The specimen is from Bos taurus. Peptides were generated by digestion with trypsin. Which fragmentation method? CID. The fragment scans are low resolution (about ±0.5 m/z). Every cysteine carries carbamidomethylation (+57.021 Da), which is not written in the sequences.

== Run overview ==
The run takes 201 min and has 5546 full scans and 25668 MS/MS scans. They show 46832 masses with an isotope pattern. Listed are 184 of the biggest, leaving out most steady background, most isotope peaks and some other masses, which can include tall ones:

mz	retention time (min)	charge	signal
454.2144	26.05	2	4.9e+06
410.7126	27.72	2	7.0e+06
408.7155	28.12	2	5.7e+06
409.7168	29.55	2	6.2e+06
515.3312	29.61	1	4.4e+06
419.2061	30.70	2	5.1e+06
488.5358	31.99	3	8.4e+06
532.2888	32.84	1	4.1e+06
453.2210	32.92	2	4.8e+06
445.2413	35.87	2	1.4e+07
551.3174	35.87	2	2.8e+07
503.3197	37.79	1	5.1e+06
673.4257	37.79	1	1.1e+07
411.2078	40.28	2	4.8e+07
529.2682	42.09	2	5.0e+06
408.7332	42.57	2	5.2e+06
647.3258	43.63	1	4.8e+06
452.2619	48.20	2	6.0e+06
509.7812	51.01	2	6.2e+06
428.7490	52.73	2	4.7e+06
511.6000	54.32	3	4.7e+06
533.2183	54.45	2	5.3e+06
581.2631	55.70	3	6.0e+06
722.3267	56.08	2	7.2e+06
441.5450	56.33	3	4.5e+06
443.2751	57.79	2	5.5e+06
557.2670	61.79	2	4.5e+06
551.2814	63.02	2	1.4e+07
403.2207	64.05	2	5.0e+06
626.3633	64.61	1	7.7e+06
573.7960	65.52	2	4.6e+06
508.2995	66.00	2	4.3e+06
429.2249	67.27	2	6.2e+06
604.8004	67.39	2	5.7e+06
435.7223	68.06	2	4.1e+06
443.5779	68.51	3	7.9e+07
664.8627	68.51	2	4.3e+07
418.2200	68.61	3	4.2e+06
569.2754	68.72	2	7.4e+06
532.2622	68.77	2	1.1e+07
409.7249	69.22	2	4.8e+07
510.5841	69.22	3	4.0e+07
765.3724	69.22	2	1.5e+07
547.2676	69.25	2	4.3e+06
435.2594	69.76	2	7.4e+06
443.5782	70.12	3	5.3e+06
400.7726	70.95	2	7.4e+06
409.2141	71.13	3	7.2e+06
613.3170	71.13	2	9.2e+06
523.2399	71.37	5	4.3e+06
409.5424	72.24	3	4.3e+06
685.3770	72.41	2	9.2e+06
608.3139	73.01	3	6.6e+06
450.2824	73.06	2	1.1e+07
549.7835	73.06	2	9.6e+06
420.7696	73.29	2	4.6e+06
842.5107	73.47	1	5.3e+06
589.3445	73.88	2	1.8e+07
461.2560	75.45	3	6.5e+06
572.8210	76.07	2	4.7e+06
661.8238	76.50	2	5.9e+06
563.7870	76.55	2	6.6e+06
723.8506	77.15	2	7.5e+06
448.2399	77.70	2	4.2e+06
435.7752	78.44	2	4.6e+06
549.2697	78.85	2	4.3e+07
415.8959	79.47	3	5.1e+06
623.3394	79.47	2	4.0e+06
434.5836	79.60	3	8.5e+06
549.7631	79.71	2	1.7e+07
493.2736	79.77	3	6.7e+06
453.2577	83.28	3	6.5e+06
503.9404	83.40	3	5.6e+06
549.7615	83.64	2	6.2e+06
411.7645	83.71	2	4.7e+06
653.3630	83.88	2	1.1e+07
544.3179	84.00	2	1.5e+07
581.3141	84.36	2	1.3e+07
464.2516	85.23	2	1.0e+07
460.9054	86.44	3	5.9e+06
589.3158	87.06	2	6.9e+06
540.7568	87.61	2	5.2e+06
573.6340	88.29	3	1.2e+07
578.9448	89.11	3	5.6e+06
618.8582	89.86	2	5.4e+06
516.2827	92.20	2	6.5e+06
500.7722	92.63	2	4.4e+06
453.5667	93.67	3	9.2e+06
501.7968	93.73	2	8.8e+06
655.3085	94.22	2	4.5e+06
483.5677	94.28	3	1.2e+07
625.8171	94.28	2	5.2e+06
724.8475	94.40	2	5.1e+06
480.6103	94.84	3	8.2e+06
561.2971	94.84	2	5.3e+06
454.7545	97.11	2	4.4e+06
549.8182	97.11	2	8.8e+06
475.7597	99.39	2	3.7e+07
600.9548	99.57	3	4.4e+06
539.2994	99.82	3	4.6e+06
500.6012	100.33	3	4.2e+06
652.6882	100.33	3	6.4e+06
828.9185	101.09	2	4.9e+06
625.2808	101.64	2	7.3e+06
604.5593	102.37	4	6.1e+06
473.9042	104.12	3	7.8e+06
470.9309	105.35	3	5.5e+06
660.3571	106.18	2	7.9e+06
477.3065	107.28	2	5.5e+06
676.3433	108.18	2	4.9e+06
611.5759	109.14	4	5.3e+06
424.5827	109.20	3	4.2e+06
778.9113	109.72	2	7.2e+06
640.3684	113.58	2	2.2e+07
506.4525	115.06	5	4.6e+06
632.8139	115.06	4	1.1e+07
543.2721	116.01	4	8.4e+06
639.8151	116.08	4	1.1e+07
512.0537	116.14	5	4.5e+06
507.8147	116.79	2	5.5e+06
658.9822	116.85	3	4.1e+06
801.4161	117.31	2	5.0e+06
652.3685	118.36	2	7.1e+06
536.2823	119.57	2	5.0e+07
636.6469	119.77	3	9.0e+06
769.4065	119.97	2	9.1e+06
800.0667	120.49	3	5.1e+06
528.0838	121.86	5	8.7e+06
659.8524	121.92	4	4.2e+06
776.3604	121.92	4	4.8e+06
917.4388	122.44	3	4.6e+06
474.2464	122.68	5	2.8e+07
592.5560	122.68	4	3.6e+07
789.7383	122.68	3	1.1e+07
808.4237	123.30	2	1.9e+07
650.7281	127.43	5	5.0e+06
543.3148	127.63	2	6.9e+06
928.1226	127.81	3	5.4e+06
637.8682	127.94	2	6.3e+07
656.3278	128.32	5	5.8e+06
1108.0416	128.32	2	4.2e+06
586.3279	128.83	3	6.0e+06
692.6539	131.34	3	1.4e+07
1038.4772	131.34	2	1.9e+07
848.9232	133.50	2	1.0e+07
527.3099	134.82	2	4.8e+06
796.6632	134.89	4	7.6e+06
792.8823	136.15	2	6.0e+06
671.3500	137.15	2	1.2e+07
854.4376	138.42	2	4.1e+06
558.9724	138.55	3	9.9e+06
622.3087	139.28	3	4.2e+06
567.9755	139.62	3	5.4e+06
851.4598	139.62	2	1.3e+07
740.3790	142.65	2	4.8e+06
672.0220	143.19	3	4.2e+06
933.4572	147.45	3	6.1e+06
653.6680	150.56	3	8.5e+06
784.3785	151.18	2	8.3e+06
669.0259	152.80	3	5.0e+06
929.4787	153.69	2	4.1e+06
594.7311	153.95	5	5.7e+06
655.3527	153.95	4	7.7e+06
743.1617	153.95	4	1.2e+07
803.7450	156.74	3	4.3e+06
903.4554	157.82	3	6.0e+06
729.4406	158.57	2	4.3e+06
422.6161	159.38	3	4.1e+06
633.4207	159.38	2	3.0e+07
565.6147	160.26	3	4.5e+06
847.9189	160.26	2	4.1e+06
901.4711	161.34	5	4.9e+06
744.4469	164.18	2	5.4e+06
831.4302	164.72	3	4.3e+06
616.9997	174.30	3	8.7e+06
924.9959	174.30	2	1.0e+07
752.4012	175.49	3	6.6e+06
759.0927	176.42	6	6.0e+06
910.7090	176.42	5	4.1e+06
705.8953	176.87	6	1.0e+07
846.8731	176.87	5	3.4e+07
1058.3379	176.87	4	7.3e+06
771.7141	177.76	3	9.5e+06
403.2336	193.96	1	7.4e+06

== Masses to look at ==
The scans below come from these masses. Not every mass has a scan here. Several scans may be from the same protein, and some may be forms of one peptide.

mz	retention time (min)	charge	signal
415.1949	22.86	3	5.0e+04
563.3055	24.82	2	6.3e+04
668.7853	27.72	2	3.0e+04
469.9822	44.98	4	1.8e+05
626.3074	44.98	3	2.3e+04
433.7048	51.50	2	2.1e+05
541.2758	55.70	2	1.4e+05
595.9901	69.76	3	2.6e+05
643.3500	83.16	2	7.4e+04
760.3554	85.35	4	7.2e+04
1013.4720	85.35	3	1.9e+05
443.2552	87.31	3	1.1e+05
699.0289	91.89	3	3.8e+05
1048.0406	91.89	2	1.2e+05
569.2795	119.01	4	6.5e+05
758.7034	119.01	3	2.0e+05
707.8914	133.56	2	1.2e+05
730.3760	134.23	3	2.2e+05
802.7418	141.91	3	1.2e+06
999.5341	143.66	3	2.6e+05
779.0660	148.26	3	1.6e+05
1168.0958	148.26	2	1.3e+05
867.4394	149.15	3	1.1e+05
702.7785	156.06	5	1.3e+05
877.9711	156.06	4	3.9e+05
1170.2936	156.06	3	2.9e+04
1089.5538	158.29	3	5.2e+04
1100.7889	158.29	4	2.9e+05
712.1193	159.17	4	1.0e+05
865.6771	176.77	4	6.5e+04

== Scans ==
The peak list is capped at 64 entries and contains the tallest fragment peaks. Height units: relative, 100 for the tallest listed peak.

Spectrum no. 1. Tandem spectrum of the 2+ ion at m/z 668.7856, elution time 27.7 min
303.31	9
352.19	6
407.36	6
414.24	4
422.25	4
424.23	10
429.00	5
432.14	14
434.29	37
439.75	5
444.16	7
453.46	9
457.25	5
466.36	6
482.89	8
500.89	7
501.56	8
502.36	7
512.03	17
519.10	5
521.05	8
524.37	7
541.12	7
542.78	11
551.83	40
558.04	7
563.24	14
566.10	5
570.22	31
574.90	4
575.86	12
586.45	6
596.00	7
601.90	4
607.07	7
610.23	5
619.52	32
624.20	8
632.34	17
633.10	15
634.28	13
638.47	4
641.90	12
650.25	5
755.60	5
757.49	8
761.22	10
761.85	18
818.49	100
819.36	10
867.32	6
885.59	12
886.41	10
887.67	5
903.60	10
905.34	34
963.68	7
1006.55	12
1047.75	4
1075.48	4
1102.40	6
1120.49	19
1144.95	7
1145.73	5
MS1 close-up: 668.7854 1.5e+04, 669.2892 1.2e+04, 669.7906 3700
Sequence: SENTSGPTEGSDR, 99%
Protein: Lysophosphatidic acid receptor 1 (LPAR1, Q28031)
Fragment matches:
a3+	303.31
b4-H2O+	414.24
b4+	432.14
y4+	434.29
y9++	453.46
b5+	519.10
y11-H2O++	551.83
y5+	563.24
y7+	761.22
y8+	818.49
y8+ isotope	819.36
b9+	903.60
y9+	905.34
y10+	1006.55
y11-H2O+	1102.40
y11+	1120.49

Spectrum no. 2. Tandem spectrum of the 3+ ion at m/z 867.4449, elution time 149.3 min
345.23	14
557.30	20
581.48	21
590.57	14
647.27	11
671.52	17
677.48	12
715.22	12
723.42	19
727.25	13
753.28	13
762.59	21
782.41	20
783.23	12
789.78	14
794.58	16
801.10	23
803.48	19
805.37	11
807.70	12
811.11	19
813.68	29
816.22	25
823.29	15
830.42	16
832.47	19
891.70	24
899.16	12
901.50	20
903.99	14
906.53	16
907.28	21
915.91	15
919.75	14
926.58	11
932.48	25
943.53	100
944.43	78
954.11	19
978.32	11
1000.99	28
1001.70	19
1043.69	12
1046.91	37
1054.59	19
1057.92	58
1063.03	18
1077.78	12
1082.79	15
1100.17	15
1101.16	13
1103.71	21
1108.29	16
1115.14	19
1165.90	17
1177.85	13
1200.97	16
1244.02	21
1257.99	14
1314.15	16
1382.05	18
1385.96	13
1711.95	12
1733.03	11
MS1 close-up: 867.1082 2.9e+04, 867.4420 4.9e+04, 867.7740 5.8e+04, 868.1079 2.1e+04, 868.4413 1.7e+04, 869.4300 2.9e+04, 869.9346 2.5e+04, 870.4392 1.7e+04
Sequence: GTSTETIPNTNPSGGSVVADLN[+0.9840]GLAVK, 60% or another sequence or form, 40%
Protein: Aldehyde oxidase 1 (AOX1, P48034), if the peptide is right
Fragment matches:
b17++	801.10
y8-NH3+	813.68
y8+	830.42
b9+ or y9+	901.50
b20++	943.53
b22++	1057.92
y11-NH3+	1082.79
y13+	1244.02

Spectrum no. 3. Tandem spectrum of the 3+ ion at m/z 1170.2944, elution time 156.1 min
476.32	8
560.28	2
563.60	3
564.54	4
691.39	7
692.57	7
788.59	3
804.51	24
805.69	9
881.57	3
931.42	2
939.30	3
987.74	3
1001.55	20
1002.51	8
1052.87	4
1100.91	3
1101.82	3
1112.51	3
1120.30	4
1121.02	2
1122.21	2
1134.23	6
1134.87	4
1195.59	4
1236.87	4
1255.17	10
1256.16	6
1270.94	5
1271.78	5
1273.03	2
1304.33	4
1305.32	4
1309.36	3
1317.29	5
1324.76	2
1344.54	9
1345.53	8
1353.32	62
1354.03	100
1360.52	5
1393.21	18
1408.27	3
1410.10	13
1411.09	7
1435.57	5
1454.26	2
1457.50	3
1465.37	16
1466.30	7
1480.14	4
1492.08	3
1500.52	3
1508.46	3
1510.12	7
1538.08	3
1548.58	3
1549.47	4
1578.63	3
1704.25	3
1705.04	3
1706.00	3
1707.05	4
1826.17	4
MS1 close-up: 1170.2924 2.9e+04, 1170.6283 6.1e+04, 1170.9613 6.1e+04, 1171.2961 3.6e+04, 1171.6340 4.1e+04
Sequence: LIQHAQIPPEDSEIITNMAHLGVPIVTDSTLR, 90%
Protein: Syntaxin-binding protein 1 (STXBP1, P61763)
Fragment matches:
y4+	476.32
b10++	564.54
b6+	691.39
b7+	804.51
b7+ isotope	805.69
y9+	1001.55
y9+ isotope	1002.51
b20++	1120.30
y21++	1134.23
y25-H2O++ or y25-NH3++	1344.54
y25++	1353.32
y26++	1410.10

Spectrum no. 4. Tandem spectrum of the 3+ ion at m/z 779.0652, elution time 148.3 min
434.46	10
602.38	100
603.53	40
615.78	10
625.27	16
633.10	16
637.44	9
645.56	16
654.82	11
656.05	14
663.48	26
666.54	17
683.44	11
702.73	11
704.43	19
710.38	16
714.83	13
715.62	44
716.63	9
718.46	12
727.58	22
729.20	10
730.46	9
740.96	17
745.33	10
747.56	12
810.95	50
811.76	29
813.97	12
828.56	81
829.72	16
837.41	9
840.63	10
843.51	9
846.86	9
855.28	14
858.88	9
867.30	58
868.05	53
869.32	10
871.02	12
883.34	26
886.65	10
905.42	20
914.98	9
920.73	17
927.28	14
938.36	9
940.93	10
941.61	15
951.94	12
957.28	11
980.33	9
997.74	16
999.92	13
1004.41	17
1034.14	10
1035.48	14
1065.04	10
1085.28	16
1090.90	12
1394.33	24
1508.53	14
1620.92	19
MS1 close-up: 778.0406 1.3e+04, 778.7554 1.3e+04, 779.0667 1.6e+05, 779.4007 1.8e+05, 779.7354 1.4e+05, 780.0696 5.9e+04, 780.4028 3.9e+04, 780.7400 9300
Sequence: IYEGSILEVDCDILIPAASEK, 90%
Protein: Glutamate dehydrogenase 1, mitochondrial (GLUD1, P00366)
Fragment matches:
y4+	434.46
y6+	602.38
y6+ isotope	603.53
b6+	663.48
y12++	666.54
y7+	715.62
y7+ isotope	716.63
b14++	810.95
y8+	828.56
y8+ isotope	829.72
y15++	837.41
b15++	867.30
b8+	905.42
y9+	941.61
b17++	951.94
b9+	1004.41
b14+	1620.92

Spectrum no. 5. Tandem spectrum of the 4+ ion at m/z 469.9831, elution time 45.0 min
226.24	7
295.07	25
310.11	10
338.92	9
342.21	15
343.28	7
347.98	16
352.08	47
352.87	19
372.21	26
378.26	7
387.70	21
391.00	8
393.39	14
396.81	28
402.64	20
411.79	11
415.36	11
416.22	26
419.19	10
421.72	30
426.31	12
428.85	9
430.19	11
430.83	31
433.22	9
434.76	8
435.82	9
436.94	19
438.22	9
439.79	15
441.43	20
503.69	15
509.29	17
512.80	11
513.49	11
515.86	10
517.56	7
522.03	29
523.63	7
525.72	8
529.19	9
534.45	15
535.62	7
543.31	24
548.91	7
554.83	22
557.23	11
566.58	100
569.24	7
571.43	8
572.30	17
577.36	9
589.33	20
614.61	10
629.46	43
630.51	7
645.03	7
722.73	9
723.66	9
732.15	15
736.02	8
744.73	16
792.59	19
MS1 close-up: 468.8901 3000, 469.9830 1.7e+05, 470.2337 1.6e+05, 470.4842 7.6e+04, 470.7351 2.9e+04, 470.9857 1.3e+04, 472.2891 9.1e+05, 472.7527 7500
Sequence: DGHHAAR[+0.9840]TTHYGSLPQK, 90%
Protein: Myelin basic protein (MBP, P02687)
Fragment matches:
b3+	310.11
y3+	372.21
y10+++	378.26
y9++	515.86
y14+++	523.63
b10++	543.31
y10++	566.58
y15+++	569.24
b6-H2O+	571.43
y5+	572.30
b6+	589.33
y6+	629.46
y6+ isotope	630.51
y7+	792.59

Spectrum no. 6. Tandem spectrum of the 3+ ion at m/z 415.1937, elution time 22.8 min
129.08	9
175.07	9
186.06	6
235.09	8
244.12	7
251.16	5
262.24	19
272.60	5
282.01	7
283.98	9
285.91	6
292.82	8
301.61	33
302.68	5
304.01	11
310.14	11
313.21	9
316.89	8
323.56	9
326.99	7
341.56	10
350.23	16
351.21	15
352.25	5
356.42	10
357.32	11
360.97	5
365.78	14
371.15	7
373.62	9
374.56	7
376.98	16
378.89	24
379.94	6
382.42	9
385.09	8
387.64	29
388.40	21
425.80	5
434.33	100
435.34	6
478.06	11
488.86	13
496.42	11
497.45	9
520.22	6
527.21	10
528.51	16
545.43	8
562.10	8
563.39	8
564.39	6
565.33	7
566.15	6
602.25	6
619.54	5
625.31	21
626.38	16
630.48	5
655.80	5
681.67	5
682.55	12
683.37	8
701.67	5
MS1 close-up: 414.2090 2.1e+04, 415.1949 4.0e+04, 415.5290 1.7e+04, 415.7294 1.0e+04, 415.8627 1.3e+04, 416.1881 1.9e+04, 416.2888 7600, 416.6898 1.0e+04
Sequence: LHTGSEGQGDSR, 99%
Protein: RAP1 GTPase activating protein 2 (RAP1GAP2, A0A3Q1LME0)
Fragment matches:
y1+	175.07
b2+	251.16
y2+	262.24
y6-H2O++ or y6-NH3++	301.61
y6++	310.14
b6++	313.21
y4+	434.33
y4+ isotope	435.34
b5+	496.42
b6+	625.31
b7+	682.55

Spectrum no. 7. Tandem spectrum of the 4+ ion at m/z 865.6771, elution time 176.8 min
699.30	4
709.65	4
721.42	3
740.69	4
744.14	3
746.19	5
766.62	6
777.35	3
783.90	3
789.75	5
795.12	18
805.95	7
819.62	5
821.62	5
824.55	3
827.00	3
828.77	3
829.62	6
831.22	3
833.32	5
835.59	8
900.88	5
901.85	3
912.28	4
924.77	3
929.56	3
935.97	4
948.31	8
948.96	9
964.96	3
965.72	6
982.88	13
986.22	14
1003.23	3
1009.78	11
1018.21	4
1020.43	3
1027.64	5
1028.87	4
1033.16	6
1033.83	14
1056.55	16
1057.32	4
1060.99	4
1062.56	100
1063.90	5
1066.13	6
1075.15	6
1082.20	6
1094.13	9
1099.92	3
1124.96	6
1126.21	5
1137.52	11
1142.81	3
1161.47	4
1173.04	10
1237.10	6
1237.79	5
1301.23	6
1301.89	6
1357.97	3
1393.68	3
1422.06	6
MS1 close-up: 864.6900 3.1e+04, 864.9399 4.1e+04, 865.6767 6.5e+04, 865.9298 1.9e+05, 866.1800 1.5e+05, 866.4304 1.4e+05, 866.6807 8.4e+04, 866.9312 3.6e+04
Sequence: FQSAAIGALQEASEAYLVGLFEDTNLCAIHAK with a sodium ion in place of a proton (+21.982 Da); the site is not settled, 90%
Protein: Histone H3.3C (H3-5, A5PK61) (or a close relative)
Fragment matches:
y6+	699.30
y14++	795.12
y17++	982.88
y27+++	986.22
y28+++ or y18-NH3++	1009.78
y30-H2O+++ or y30-NH3+++	1056.55
y30+++	1062.56
y22++	1237.10

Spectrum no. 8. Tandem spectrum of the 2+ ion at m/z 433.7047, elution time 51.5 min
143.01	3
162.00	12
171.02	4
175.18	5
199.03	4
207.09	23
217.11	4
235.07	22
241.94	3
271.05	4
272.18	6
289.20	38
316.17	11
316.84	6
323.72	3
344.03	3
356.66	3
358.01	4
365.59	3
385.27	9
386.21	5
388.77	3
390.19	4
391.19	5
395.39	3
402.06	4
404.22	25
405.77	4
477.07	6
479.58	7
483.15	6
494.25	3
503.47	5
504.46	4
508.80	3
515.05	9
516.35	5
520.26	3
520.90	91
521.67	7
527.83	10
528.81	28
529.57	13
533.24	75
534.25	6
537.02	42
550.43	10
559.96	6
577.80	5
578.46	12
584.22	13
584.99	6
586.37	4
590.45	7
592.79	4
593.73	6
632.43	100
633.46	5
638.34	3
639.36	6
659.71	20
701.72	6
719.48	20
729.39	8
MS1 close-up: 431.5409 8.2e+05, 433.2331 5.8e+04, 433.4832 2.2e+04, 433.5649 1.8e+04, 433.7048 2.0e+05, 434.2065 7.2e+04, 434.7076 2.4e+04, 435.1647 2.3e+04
Sequence: FSVEDNR, 99%
Protein: Tenascin-R (TNR, E1BKN2)
Fragment matches:
y1+	175.18
a2+	207.09
b2-H2O+	217.11
b2+	235.07
y2-NH3+	272.18
y2+	289.20
b3-H2O+	316.17
y3+	404.22
y4+	533.24
y4+ isotope	534.25
b5+	578.46
y5+	632.43
y5+ isotope	633.46
y6+	719.48

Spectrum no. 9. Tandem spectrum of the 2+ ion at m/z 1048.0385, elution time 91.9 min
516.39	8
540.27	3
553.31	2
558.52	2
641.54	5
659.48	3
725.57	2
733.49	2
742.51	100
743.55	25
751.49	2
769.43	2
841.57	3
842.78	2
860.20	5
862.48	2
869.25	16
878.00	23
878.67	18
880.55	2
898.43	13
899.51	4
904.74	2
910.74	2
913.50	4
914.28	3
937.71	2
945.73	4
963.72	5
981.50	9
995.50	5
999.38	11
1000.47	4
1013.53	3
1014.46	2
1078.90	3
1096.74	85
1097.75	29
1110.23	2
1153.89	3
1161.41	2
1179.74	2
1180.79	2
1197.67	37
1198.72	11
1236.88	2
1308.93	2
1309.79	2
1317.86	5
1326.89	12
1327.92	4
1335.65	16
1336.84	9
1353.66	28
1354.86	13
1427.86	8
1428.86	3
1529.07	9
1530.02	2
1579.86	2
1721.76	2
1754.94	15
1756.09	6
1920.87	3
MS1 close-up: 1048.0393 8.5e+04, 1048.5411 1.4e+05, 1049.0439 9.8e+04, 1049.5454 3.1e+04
Sequence: VGLAPETTETPTGVPEAAQAR, 99%
Protein: PAXIP1 associated glutamate rich protein 1 (PRRT2, A0AAA9TQS6)
Fragment matches:
y5+	516.39
y7-NH3+	725.57
y7+	742.51
y7+ isotope	743.55
b8-H2O+	751.49
b8+	769.43
y8+	841.57
y17-H2O++	869.25
y17++	878.00
y9+ or b9+	898.43
y18++	913.50
b10-H2O+ or y10-H2O+	981.50
y10+ or b10+	999.38
y11+	1096.74
y11+ isotope	1097.75
y12+	1197.67
y12+ isotope	1198.72
b13-H2O+	1236.88
y13-NH3+	1309.79
y13+	1326.89
y13+ isotope	1327.92
b14-H2O+	1335.65
b14-H2O+ isotope	1336.84
b14+	1353.66
b14+ isotope	1354.86
y14+	1427.86
y14+ isotope	1428.86
y15+	1529.07
y15+ isotope	1530.02
b16+	1579.86
y17+	1754.94
y17+ isotope	1756.09

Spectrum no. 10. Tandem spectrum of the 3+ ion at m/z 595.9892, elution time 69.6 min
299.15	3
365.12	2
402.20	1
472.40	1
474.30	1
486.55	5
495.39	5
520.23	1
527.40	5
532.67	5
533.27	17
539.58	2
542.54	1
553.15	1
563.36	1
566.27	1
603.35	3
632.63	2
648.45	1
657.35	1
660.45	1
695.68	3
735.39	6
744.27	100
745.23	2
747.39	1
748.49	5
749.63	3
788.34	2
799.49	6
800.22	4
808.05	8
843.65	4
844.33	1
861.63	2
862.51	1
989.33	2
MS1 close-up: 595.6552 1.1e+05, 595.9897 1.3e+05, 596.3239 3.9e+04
Sequence: VAQPAITDNKDGTVTVR selected as M+1, 65% or VAQPAITDN[+0.9840]KDGTVTVR, 15% or another sequence or form, 20%
Protein: Filamin A (FLNA, F1N169), if the peptide is right
Fragment matches for the leading candidate:
b3+	299.15
y9++	495.39
y15-H2O+++ or y15-NH3+++	533.27
y11++	603.35
y13++	695.68
y14++	744.27
y15++	808.05
y16++	843.65

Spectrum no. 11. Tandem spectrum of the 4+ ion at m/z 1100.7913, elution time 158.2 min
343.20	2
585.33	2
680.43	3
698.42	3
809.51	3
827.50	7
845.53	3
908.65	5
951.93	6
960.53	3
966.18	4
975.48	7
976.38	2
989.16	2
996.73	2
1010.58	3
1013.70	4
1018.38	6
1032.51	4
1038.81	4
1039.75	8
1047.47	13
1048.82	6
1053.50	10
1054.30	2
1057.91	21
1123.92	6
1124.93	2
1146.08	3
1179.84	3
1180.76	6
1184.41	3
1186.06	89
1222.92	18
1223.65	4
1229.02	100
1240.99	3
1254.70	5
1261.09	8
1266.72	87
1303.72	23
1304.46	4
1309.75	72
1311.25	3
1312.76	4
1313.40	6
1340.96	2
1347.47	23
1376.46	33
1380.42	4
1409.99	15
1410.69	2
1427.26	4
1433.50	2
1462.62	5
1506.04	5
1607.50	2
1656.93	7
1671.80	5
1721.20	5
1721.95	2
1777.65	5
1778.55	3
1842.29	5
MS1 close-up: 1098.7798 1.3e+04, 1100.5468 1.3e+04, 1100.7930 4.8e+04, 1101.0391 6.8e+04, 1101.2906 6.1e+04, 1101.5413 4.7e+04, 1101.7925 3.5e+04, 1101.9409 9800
Sequence: TATSLELEWDNSEAEVQEYKVEYSTLAGEQYHELLVPK selected as M+1, 80% or TATSLELEWDNSEAEVQ[+0.9840]EYKVEYSTLAGEQYHELLVPK, 5% or another sequence or form, 15%
Protein: Tenascin-R (TNR, E1BKN2)
Fragment matches for the leading candidate:
b6-H2O+	585.33
y6-H2O+	680.43
b8-H2O+	827.50
b8+	845.53
y17++	989.16
y27+++	1047.47
y20++	1184.41
y30+++	1186.06
y31-H2O+++ or y31-NH3+++	1222.92
y31+++	1229.02
y32+++	1266.72
b12+	1347.47
y35+++	1376.46
y36+++	1409.99

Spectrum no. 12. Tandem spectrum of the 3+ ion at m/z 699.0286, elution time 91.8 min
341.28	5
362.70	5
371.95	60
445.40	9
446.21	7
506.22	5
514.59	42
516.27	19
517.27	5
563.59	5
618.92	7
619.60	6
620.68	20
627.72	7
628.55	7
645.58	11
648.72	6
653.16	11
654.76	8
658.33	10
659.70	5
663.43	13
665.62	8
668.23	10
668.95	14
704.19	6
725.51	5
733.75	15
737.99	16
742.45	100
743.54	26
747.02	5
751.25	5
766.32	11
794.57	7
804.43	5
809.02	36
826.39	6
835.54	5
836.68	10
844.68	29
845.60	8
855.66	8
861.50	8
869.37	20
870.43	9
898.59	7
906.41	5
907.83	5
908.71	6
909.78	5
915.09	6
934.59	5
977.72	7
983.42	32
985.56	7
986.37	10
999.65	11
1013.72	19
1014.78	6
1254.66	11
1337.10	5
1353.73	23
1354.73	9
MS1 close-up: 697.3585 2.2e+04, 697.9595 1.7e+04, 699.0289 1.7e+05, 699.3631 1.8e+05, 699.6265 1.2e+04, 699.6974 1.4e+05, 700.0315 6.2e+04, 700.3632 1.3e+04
Same neutral mass as scan 9, at another charge and at about the same time. Recurring here: that scan's b14+, y5+ and y7+.
Sequence: VGLAPETTETPTGVPEAAQAR, 99%
Protein: PAXIP1 associated glutamate rich protein 1 (PRRT2, A0AAA9TQS6)
Fragment matches:
b4+	341.28
y7++	371.95
y4+	445.40
y5+	516.27
y5+ isotope	517.27
b13-H2O++	618.92
y6+	645.58
b7+ or b14-H2O++	668.23
y7+	742.45
y7+ isotope	743.54
b18++	861.50
y10+ or b10+	999.65
b13+	1254.66
b14+	1353.73
b14+ isotope	1354.73

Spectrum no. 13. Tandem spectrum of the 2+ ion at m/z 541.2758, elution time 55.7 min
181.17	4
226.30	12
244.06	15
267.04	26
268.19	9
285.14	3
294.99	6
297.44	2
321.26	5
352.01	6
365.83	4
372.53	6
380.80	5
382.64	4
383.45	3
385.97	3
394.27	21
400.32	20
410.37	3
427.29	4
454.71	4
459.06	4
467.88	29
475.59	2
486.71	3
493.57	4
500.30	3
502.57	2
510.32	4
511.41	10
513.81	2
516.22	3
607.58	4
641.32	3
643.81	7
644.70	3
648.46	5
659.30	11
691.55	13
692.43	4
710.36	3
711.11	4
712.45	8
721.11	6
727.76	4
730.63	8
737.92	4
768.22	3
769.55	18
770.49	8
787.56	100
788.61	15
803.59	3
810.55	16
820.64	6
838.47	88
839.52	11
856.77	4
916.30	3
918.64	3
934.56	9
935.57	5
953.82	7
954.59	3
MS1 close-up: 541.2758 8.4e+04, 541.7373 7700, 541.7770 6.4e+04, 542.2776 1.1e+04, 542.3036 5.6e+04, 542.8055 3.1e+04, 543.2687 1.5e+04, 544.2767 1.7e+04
Sequence: FFGSDRGAPK, 99%
Protein: Myelin basic protein (MBP, P02687)
Fragment matches:
y2-H2O+	226.30
y2+	244.06
a2+	267.04
y8++	394.27
y9++	467.88
y5-NH3+	511.41
b6+	710.36
y7-H2O+	712.45
y8-H2O+	769.55
y8-H2O+ isotope	770.49
y8+	787.56
y8+ isotope	788.61
a8+	810.55
b8+	838.47
b8+ isotope	839.52
y9+	934.56

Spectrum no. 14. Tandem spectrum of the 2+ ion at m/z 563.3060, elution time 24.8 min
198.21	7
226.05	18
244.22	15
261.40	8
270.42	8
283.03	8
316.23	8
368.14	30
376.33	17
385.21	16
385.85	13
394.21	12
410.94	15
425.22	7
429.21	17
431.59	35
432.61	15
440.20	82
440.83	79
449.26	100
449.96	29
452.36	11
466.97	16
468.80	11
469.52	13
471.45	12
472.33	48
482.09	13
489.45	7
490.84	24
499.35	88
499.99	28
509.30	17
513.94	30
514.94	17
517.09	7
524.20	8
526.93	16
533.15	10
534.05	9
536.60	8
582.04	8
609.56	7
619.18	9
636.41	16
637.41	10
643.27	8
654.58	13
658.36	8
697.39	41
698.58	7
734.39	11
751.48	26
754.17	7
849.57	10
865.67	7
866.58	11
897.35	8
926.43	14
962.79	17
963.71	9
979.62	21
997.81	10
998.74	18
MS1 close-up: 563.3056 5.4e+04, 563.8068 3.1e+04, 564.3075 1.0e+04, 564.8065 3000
Sequence: [+42.0106]-ADSRPKPANK, 99%
Protein: Tubulin polymerization-promoting protein (TPPP, Q27957)
Fragment matches:
y2-NH3+	244.22
y2+	261.40
b3+	316.23
y4+	429.21
y8++	449.26
b4+	472.33
y6+	654.58
b6+	697.39
b6+ isotope	698.58
b8+	865.67
b9+	979.62

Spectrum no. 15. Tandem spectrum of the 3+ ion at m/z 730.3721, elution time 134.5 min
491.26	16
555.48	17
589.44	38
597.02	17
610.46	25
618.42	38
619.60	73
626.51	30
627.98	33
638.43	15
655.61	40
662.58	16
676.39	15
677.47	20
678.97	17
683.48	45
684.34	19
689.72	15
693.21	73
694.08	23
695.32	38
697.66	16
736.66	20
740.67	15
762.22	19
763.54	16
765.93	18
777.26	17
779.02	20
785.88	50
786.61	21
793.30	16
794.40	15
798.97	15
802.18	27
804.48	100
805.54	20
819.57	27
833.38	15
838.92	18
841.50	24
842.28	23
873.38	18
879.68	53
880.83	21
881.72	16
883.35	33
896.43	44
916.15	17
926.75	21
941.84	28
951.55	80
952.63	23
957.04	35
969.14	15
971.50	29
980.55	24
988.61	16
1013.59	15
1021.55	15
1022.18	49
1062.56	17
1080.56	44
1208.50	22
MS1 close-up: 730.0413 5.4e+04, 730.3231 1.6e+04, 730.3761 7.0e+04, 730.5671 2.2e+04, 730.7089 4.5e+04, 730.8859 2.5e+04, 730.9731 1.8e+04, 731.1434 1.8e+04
Sequence: VREQLGPVTQEFWDNLEK selected as M+1, 80% or VREQLGPVTQ[+0.9840]EFWDNLEK, 5% or another sequence or form, 15%
Protein: Apolipoprotein A-I (APOA1, P15497)
Fragment matches for the leading candidate:
b11-H2O++	610.46
y5+	618.42
b11++	619.60
b5+	626.51
y10++	655.61
b6+	683.48
b6+ isotope	684.34
b12++	693.21
b7-NH3+	763.54
b13++	785.88
y6+	804.48
y6+ isotope	805.54
b8+	879.68
b8+ isotope	880.83
y7+	951.55
y7+ isotope	952.63
b16++	957.04
b9+	980.55
b17++	1021.55
y8-H2O+	1062.56
y8+	1080.56

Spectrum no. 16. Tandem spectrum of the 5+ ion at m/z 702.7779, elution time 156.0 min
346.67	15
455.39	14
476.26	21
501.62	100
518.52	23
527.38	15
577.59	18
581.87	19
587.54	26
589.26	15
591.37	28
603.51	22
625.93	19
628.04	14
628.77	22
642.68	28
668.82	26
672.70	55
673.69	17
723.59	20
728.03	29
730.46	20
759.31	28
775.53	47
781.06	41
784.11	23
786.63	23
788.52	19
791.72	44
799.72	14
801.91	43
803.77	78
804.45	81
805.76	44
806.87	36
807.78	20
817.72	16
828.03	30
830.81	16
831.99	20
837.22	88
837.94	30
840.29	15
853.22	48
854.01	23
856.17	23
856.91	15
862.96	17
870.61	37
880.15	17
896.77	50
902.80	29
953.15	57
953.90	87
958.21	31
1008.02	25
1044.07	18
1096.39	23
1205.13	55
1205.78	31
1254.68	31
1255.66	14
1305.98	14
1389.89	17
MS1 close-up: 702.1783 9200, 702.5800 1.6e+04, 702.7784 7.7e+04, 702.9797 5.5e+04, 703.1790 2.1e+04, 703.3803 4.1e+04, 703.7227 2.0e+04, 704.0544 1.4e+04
Sequence: LIQHAQIPPEDSEIITNMAHLGVPIVTDSTLR selected as M+1, 60% or another sequence or form, 40%
Protein: Syntaxin-binding protein 1 (STXBP1, P61763), if the peptide is right
Fragment matches:
y6++ or b6++	346.67
y4+	476.26
y9++	501.62
y5+	591.37
y7+	791.72
b22+++	803.77
b7+	804.45
y15++	805.76
y23+++	837.94
y16++	862.96
y25+++	902.80
b22++	1205.13
b23++	1254.68

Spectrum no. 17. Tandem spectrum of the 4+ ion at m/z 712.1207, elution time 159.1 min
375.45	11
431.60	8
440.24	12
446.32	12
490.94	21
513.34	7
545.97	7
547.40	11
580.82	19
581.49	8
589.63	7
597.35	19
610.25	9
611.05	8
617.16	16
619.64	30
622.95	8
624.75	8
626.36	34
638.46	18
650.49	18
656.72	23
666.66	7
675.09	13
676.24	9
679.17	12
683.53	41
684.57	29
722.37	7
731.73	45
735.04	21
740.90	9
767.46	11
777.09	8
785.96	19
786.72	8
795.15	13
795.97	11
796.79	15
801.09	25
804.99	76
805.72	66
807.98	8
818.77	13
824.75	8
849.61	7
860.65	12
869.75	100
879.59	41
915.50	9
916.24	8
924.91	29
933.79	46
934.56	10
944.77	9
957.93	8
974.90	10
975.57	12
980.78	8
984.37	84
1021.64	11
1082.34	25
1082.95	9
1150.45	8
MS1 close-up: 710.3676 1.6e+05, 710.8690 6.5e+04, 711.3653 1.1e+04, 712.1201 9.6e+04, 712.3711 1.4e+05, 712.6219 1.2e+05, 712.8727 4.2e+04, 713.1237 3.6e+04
Sequence: VREQLGPVTQEFWDNLEKETASLR, 99%
Protein: Apolipoprotein A-I (APOA1, P15497)
Fragment matches:
y3+	375.45
y4+	446.32
b9++	490.94
b4+	513.34
y5+	547.40
b11++	619.64
y15+++	622.95
b5+	626.36
y16+++	656.72
b6+	683.53
y12++	731.73
b13-H2O++	777.09
b13++	785.96
b20+++	801.09
y13++	804.99
b21+++	824.75
y14++	869.75
b8+	879.59
y8-H2O+	915.50
y23+++	916.24
y15++ or y8+	933.79
b9+	980.78
y16++	984.37
b17++	1021.64
y18++	1082.34
b19++	1150.45

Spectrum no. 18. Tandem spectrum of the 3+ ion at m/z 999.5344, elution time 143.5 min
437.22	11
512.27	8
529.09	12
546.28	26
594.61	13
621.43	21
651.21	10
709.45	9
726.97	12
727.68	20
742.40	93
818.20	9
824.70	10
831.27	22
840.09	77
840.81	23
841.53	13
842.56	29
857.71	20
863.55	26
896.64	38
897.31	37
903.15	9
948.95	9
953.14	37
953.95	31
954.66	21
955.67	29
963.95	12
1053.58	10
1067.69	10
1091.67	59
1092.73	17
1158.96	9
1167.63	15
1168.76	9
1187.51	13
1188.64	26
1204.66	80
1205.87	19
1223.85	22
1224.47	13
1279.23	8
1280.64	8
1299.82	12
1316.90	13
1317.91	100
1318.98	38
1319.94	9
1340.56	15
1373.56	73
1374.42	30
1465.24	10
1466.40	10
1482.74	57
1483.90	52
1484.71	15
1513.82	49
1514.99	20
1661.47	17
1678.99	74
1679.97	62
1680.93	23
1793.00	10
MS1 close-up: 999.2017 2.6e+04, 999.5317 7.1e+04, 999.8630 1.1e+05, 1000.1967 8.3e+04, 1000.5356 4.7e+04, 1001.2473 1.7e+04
Sequence: HIADLAGNAEVILPVPAFNVINGGSHAGNK selected as M+1, 90%
Protein: Alpha-enolase (ENO1, Q9XSJ4)
Fragment matches:
b4+	437.22
b11++	546.28
b6+	621.43
y8-H2O+	709.45
y8+	727.68
y17-H2O++	831.27
y17++	840.09
y9+	841.53
b9+	863.55
y18++	896.64
y19++	953.14
y10+	954.66
y11+	1053.58
b11+	1091.67
b11+ isotope	1092.73
y12+	1167.63
y12+ isotope	1168.76
b12+	1204.66
y25++	1223.85
y26++	1280.64
b13-H2O+	1299.82
b13+	1317.91
b13+ isotope	1318.98
y28++	1373.56
y15+	1482.74
y15+ isotope	1483.90
b15+	1513.82
b15+ isotope	1514.99
y17+	1678.99
y17+ isotope	1679.97

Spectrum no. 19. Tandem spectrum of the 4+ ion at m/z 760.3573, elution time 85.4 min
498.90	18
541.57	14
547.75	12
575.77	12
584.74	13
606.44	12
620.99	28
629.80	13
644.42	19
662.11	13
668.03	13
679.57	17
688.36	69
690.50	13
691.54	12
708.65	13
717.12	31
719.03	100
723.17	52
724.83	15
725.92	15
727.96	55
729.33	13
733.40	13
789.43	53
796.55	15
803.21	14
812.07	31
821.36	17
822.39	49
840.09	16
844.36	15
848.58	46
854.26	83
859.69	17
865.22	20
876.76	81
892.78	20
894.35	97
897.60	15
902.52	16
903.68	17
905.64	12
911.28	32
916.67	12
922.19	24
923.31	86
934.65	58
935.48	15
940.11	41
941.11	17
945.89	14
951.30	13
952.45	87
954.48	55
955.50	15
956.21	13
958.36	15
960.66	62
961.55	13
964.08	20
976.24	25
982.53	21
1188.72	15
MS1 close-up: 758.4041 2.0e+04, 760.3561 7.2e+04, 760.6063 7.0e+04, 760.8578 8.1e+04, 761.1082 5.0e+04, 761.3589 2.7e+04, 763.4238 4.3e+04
Sequence: [+42.0106]-AASSSEVSEIKGVEEGPQTQGEGPGHSEGR, 95%
Protein: PAXIP1 associated glutamate rich protein 1 (PRRT2, A0AAA9TQS6)
Fragment matches:
y12++	606.44
b13++	644.42
y21+++	717.12
y14++	719.03
y23+++	789.43
y8+	796.55
y16++	812.07
y24+++	822.39
y17++	876.76
y26+++	894.35
y27+++	923.31
y28+++	952.45
y19++	954.48
y10+	982.53
b12+	1188.72

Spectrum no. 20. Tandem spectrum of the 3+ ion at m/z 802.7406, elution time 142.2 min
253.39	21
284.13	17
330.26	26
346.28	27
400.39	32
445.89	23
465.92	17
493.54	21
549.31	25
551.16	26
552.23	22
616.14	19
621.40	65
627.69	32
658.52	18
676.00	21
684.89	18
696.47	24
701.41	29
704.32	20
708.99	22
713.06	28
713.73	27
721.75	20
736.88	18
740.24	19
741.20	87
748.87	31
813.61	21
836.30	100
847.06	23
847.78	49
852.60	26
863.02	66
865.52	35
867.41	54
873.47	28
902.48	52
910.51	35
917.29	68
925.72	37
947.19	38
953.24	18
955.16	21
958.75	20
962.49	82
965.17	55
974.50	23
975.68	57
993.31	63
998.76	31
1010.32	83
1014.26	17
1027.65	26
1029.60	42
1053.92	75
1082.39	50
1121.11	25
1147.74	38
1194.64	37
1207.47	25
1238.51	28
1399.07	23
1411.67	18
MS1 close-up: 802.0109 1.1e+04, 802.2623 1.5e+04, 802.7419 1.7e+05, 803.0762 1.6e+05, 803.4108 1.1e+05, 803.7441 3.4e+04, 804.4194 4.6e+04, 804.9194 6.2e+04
Sequence: unidentified

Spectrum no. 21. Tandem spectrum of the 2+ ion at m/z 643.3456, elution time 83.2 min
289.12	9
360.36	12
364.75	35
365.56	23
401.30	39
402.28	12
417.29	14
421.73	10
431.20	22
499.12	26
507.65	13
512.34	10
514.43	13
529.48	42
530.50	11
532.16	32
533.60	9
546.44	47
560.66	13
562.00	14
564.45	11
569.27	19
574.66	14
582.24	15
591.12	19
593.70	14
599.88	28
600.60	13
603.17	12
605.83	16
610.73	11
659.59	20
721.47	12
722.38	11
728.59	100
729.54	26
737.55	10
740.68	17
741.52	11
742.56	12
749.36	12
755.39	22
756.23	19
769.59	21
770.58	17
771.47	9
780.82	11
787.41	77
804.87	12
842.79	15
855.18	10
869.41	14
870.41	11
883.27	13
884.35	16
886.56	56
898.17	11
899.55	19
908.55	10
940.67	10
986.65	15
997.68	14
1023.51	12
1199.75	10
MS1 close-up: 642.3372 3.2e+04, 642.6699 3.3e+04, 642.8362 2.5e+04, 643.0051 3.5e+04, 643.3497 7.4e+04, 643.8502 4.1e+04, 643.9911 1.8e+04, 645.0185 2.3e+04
Sequence: ASLQVQLDAANR, 99%
Protein: Tripartite motif-containing protein 2 (TRIM2, A4IF63)
Fragment matches:
y2+	289.12
y3+	360.36
y4+	431.20
y5+	546.44
y10++	564.45
y6+	659.59
b7+	740.68
y7+	787.41
y8+	886.56
b9-H2O+	908.55
b10+	997.68

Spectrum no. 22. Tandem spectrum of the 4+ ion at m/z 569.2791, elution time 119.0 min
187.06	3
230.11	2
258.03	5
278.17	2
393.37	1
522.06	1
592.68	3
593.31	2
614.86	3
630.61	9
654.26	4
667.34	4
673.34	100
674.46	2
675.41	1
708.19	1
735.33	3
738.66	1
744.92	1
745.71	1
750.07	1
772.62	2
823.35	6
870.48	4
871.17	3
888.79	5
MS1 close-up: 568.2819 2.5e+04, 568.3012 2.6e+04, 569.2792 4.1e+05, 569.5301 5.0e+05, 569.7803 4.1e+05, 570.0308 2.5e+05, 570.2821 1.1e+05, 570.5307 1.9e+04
Sequence: AWGAIMTEADKVSELHQEMK, 99%
Protein: Protein kinase C and casein kinase substrate in neurons protein 1 (PACSIN1, A7MBI0)
Fragment matches:
a2+	230.11
b2+	258.03
y2+	278.17
y15+++	592.68
y10++	614.86
y16+++	630.61
y18+++	673.34
y19+++	735.33
y14++	823.35
b16++	870.48
y15++	888.79

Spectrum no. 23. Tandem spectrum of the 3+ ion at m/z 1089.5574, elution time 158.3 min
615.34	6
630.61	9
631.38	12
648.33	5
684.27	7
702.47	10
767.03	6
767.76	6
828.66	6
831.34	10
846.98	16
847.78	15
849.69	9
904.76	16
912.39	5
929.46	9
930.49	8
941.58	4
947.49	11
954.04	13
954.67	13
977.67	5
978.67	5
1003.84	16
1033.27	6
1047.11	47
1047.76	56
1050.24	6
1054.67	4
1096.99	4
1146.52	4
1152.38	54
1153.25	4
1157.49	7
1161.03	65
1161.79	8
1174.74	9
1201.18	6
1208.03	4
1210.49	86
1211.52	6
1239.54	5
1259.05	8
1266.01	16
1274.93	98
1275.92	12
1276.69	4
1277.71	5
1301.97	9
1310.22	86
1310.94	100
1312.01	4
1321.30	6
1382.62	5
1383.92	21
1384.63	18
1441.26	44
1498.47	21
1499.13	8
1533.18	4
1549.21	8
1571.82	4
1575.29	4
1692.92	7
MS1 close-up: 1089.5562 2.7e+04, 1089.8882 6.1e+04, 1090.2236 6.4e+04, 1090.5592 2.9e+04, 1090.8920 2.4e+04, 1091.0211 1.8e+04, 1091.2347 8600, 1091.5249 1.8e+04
Sequence: GLTDNFAEVQVSVVDCPDLTKEPFTFPIK, 90%
Protein: Ester hydrolase C11orf54 homolog (Q2HJH3)
Fragment matches:
b6-NH3+ or b12++	631.38
b6+	648.33
y13++	767.03
b8-NH3+ or y7-H2O+	831.34
y14++	846.98
y7+	849.69
y15++	904.76
b9-H2O+	929.46
b9+	947.49
y16++	954.04
y17++	1003.84
y18++	1047.11
b11-NH3+	1157.49
y20++	1161.03
b11+	1174.74
y21++	1210.49
y22++	1274.93
y23++	1310.22
y24++	1383.92
y26++	1498.47
y14+	1692.92

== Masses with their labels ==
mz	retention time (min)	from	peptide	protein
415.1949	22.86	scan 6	LHTGSEGQGDSR	RAP1GAP2
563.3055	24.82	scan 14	[+42.0106]-ADSRPKPANK	TPPP
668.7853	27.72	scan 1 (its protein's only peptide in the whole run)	SENTSGPTEGSDR	LPAR1 (rests on one peptide)
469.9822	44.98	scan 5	DGHHAAR[+0.9840]TTHYGSLPQK	MBP
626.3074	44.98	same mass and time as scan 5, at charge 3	DGHHAAR[+0.9840]TTHYGSLPQK	MBP
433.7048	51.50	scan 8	FSVEDNR	TNR
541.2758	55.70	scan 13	FFGSDRGAPK	MBP
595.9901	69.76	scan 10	VAQPAITDNKDGTVTVR selected as M+1 (uncertain)	FLNA, if the peptide is right
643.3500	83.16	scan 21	ASLQVQLDAANR	TRIM2
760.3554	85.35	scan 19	[+42.0106]-AASSSEVSEIKGVEEGPQTQGEGPGHSEGR	PRRT2
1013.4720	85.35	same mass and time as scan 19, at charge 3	[+42.0106]-AASSSEVSEIKGVEEGPQTQGEGPGHSEGR	PRRT2
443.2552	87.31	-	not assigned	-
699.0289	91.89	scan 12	VGLAPETTETPTGVPEAAQAR	PRRT2
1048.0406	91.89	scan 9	VGLAPETTETPTGVPEAAQAR	PRRT2
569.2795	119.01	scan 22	AWGAIMTEADKVSELHQEMK	PACSIN1
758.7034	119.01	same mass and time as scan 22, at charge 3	AWGAIMTEADKVSELHQEMK	PACSIN1
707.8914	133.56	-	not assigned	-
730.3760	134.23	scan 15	VREQLGPVTQEFWDNLEK selected as M+1 (uncertain)	APOA1
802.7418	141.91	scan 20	not assigned	-
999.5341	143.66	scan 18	HIADLAGNAEVILPVPAFNVINGGSHAGNK selected as M+1	ENO1
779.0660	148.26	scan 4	IYEGSILEVDCDILIPAASEK	GLUD1
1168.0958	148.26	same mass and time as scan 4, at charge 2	IYEGSILEVDCDILIPAASEK	GLUD1
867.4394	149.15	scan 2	GTSTETIPNTNPSGGSVVADLN[+0.9840]GLAVK (uncertain)	AOX1, if the peptide is right
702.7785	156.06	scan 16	LIQHAQIPPEDSEIITNMAHLGVPIVTDSTLR selected as M+1 (uncertain)	STXBP1, if the peptide is right
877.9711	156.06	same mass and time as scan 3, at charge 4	LIQHAQIPPEDSEIITNMAHLGVPIVTDSTLR	STXBP1
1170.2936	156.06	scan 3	LIQHAQIPPEDSEIITNMAHLGVPIVTDSTLR	STXBP1
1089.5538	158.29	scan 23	GLTDNFAEVQVSVVDCPDLTKEPFTFPIK	Ester hydrolase C11orf54 homolog (Q2HJH3)
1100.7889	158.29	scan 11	TATSLELEWDNSEAEVQEYKVEYSTLAGEQYHELLVPK selected as M+1 (uncertain)	TNR
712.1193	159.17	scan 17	VREQLGPVTQEFWDNLEKETASLR	APOA1
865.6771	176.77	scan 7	FQSAAIGALQEASEAYLVGLFEDTNLCAIHAK plus a sodium ion in place of a proton (+21.982 Da), site not determined	H3-5 (or a close relative)

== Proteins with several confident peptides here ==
- Scans 5 and 13: 2 peptides of Myelin basic protein (MBP, P02687). These scans cover residues 42-51 and 57-73 of its 169 residues.
- Scans 8 and 11: 2 peptides of Tenascin-R (TNR, E1BKN2). These scans cover residues 606-643 and 1244-1250 of its 1358 residues.
- Scans 9, 12 and 19: 2 peptides of PAXIP1 associated glutamate rich protein 1 (PRRT2, A0AAA9TQS6). These scans cover residues 77-106 and 140-160 of its 474 residues.
- Scans 15 and 17: 2 peptides of Apolipoprotein A-I (APOA1, P15497). These scans cover residues 83-106 of its 265 residues.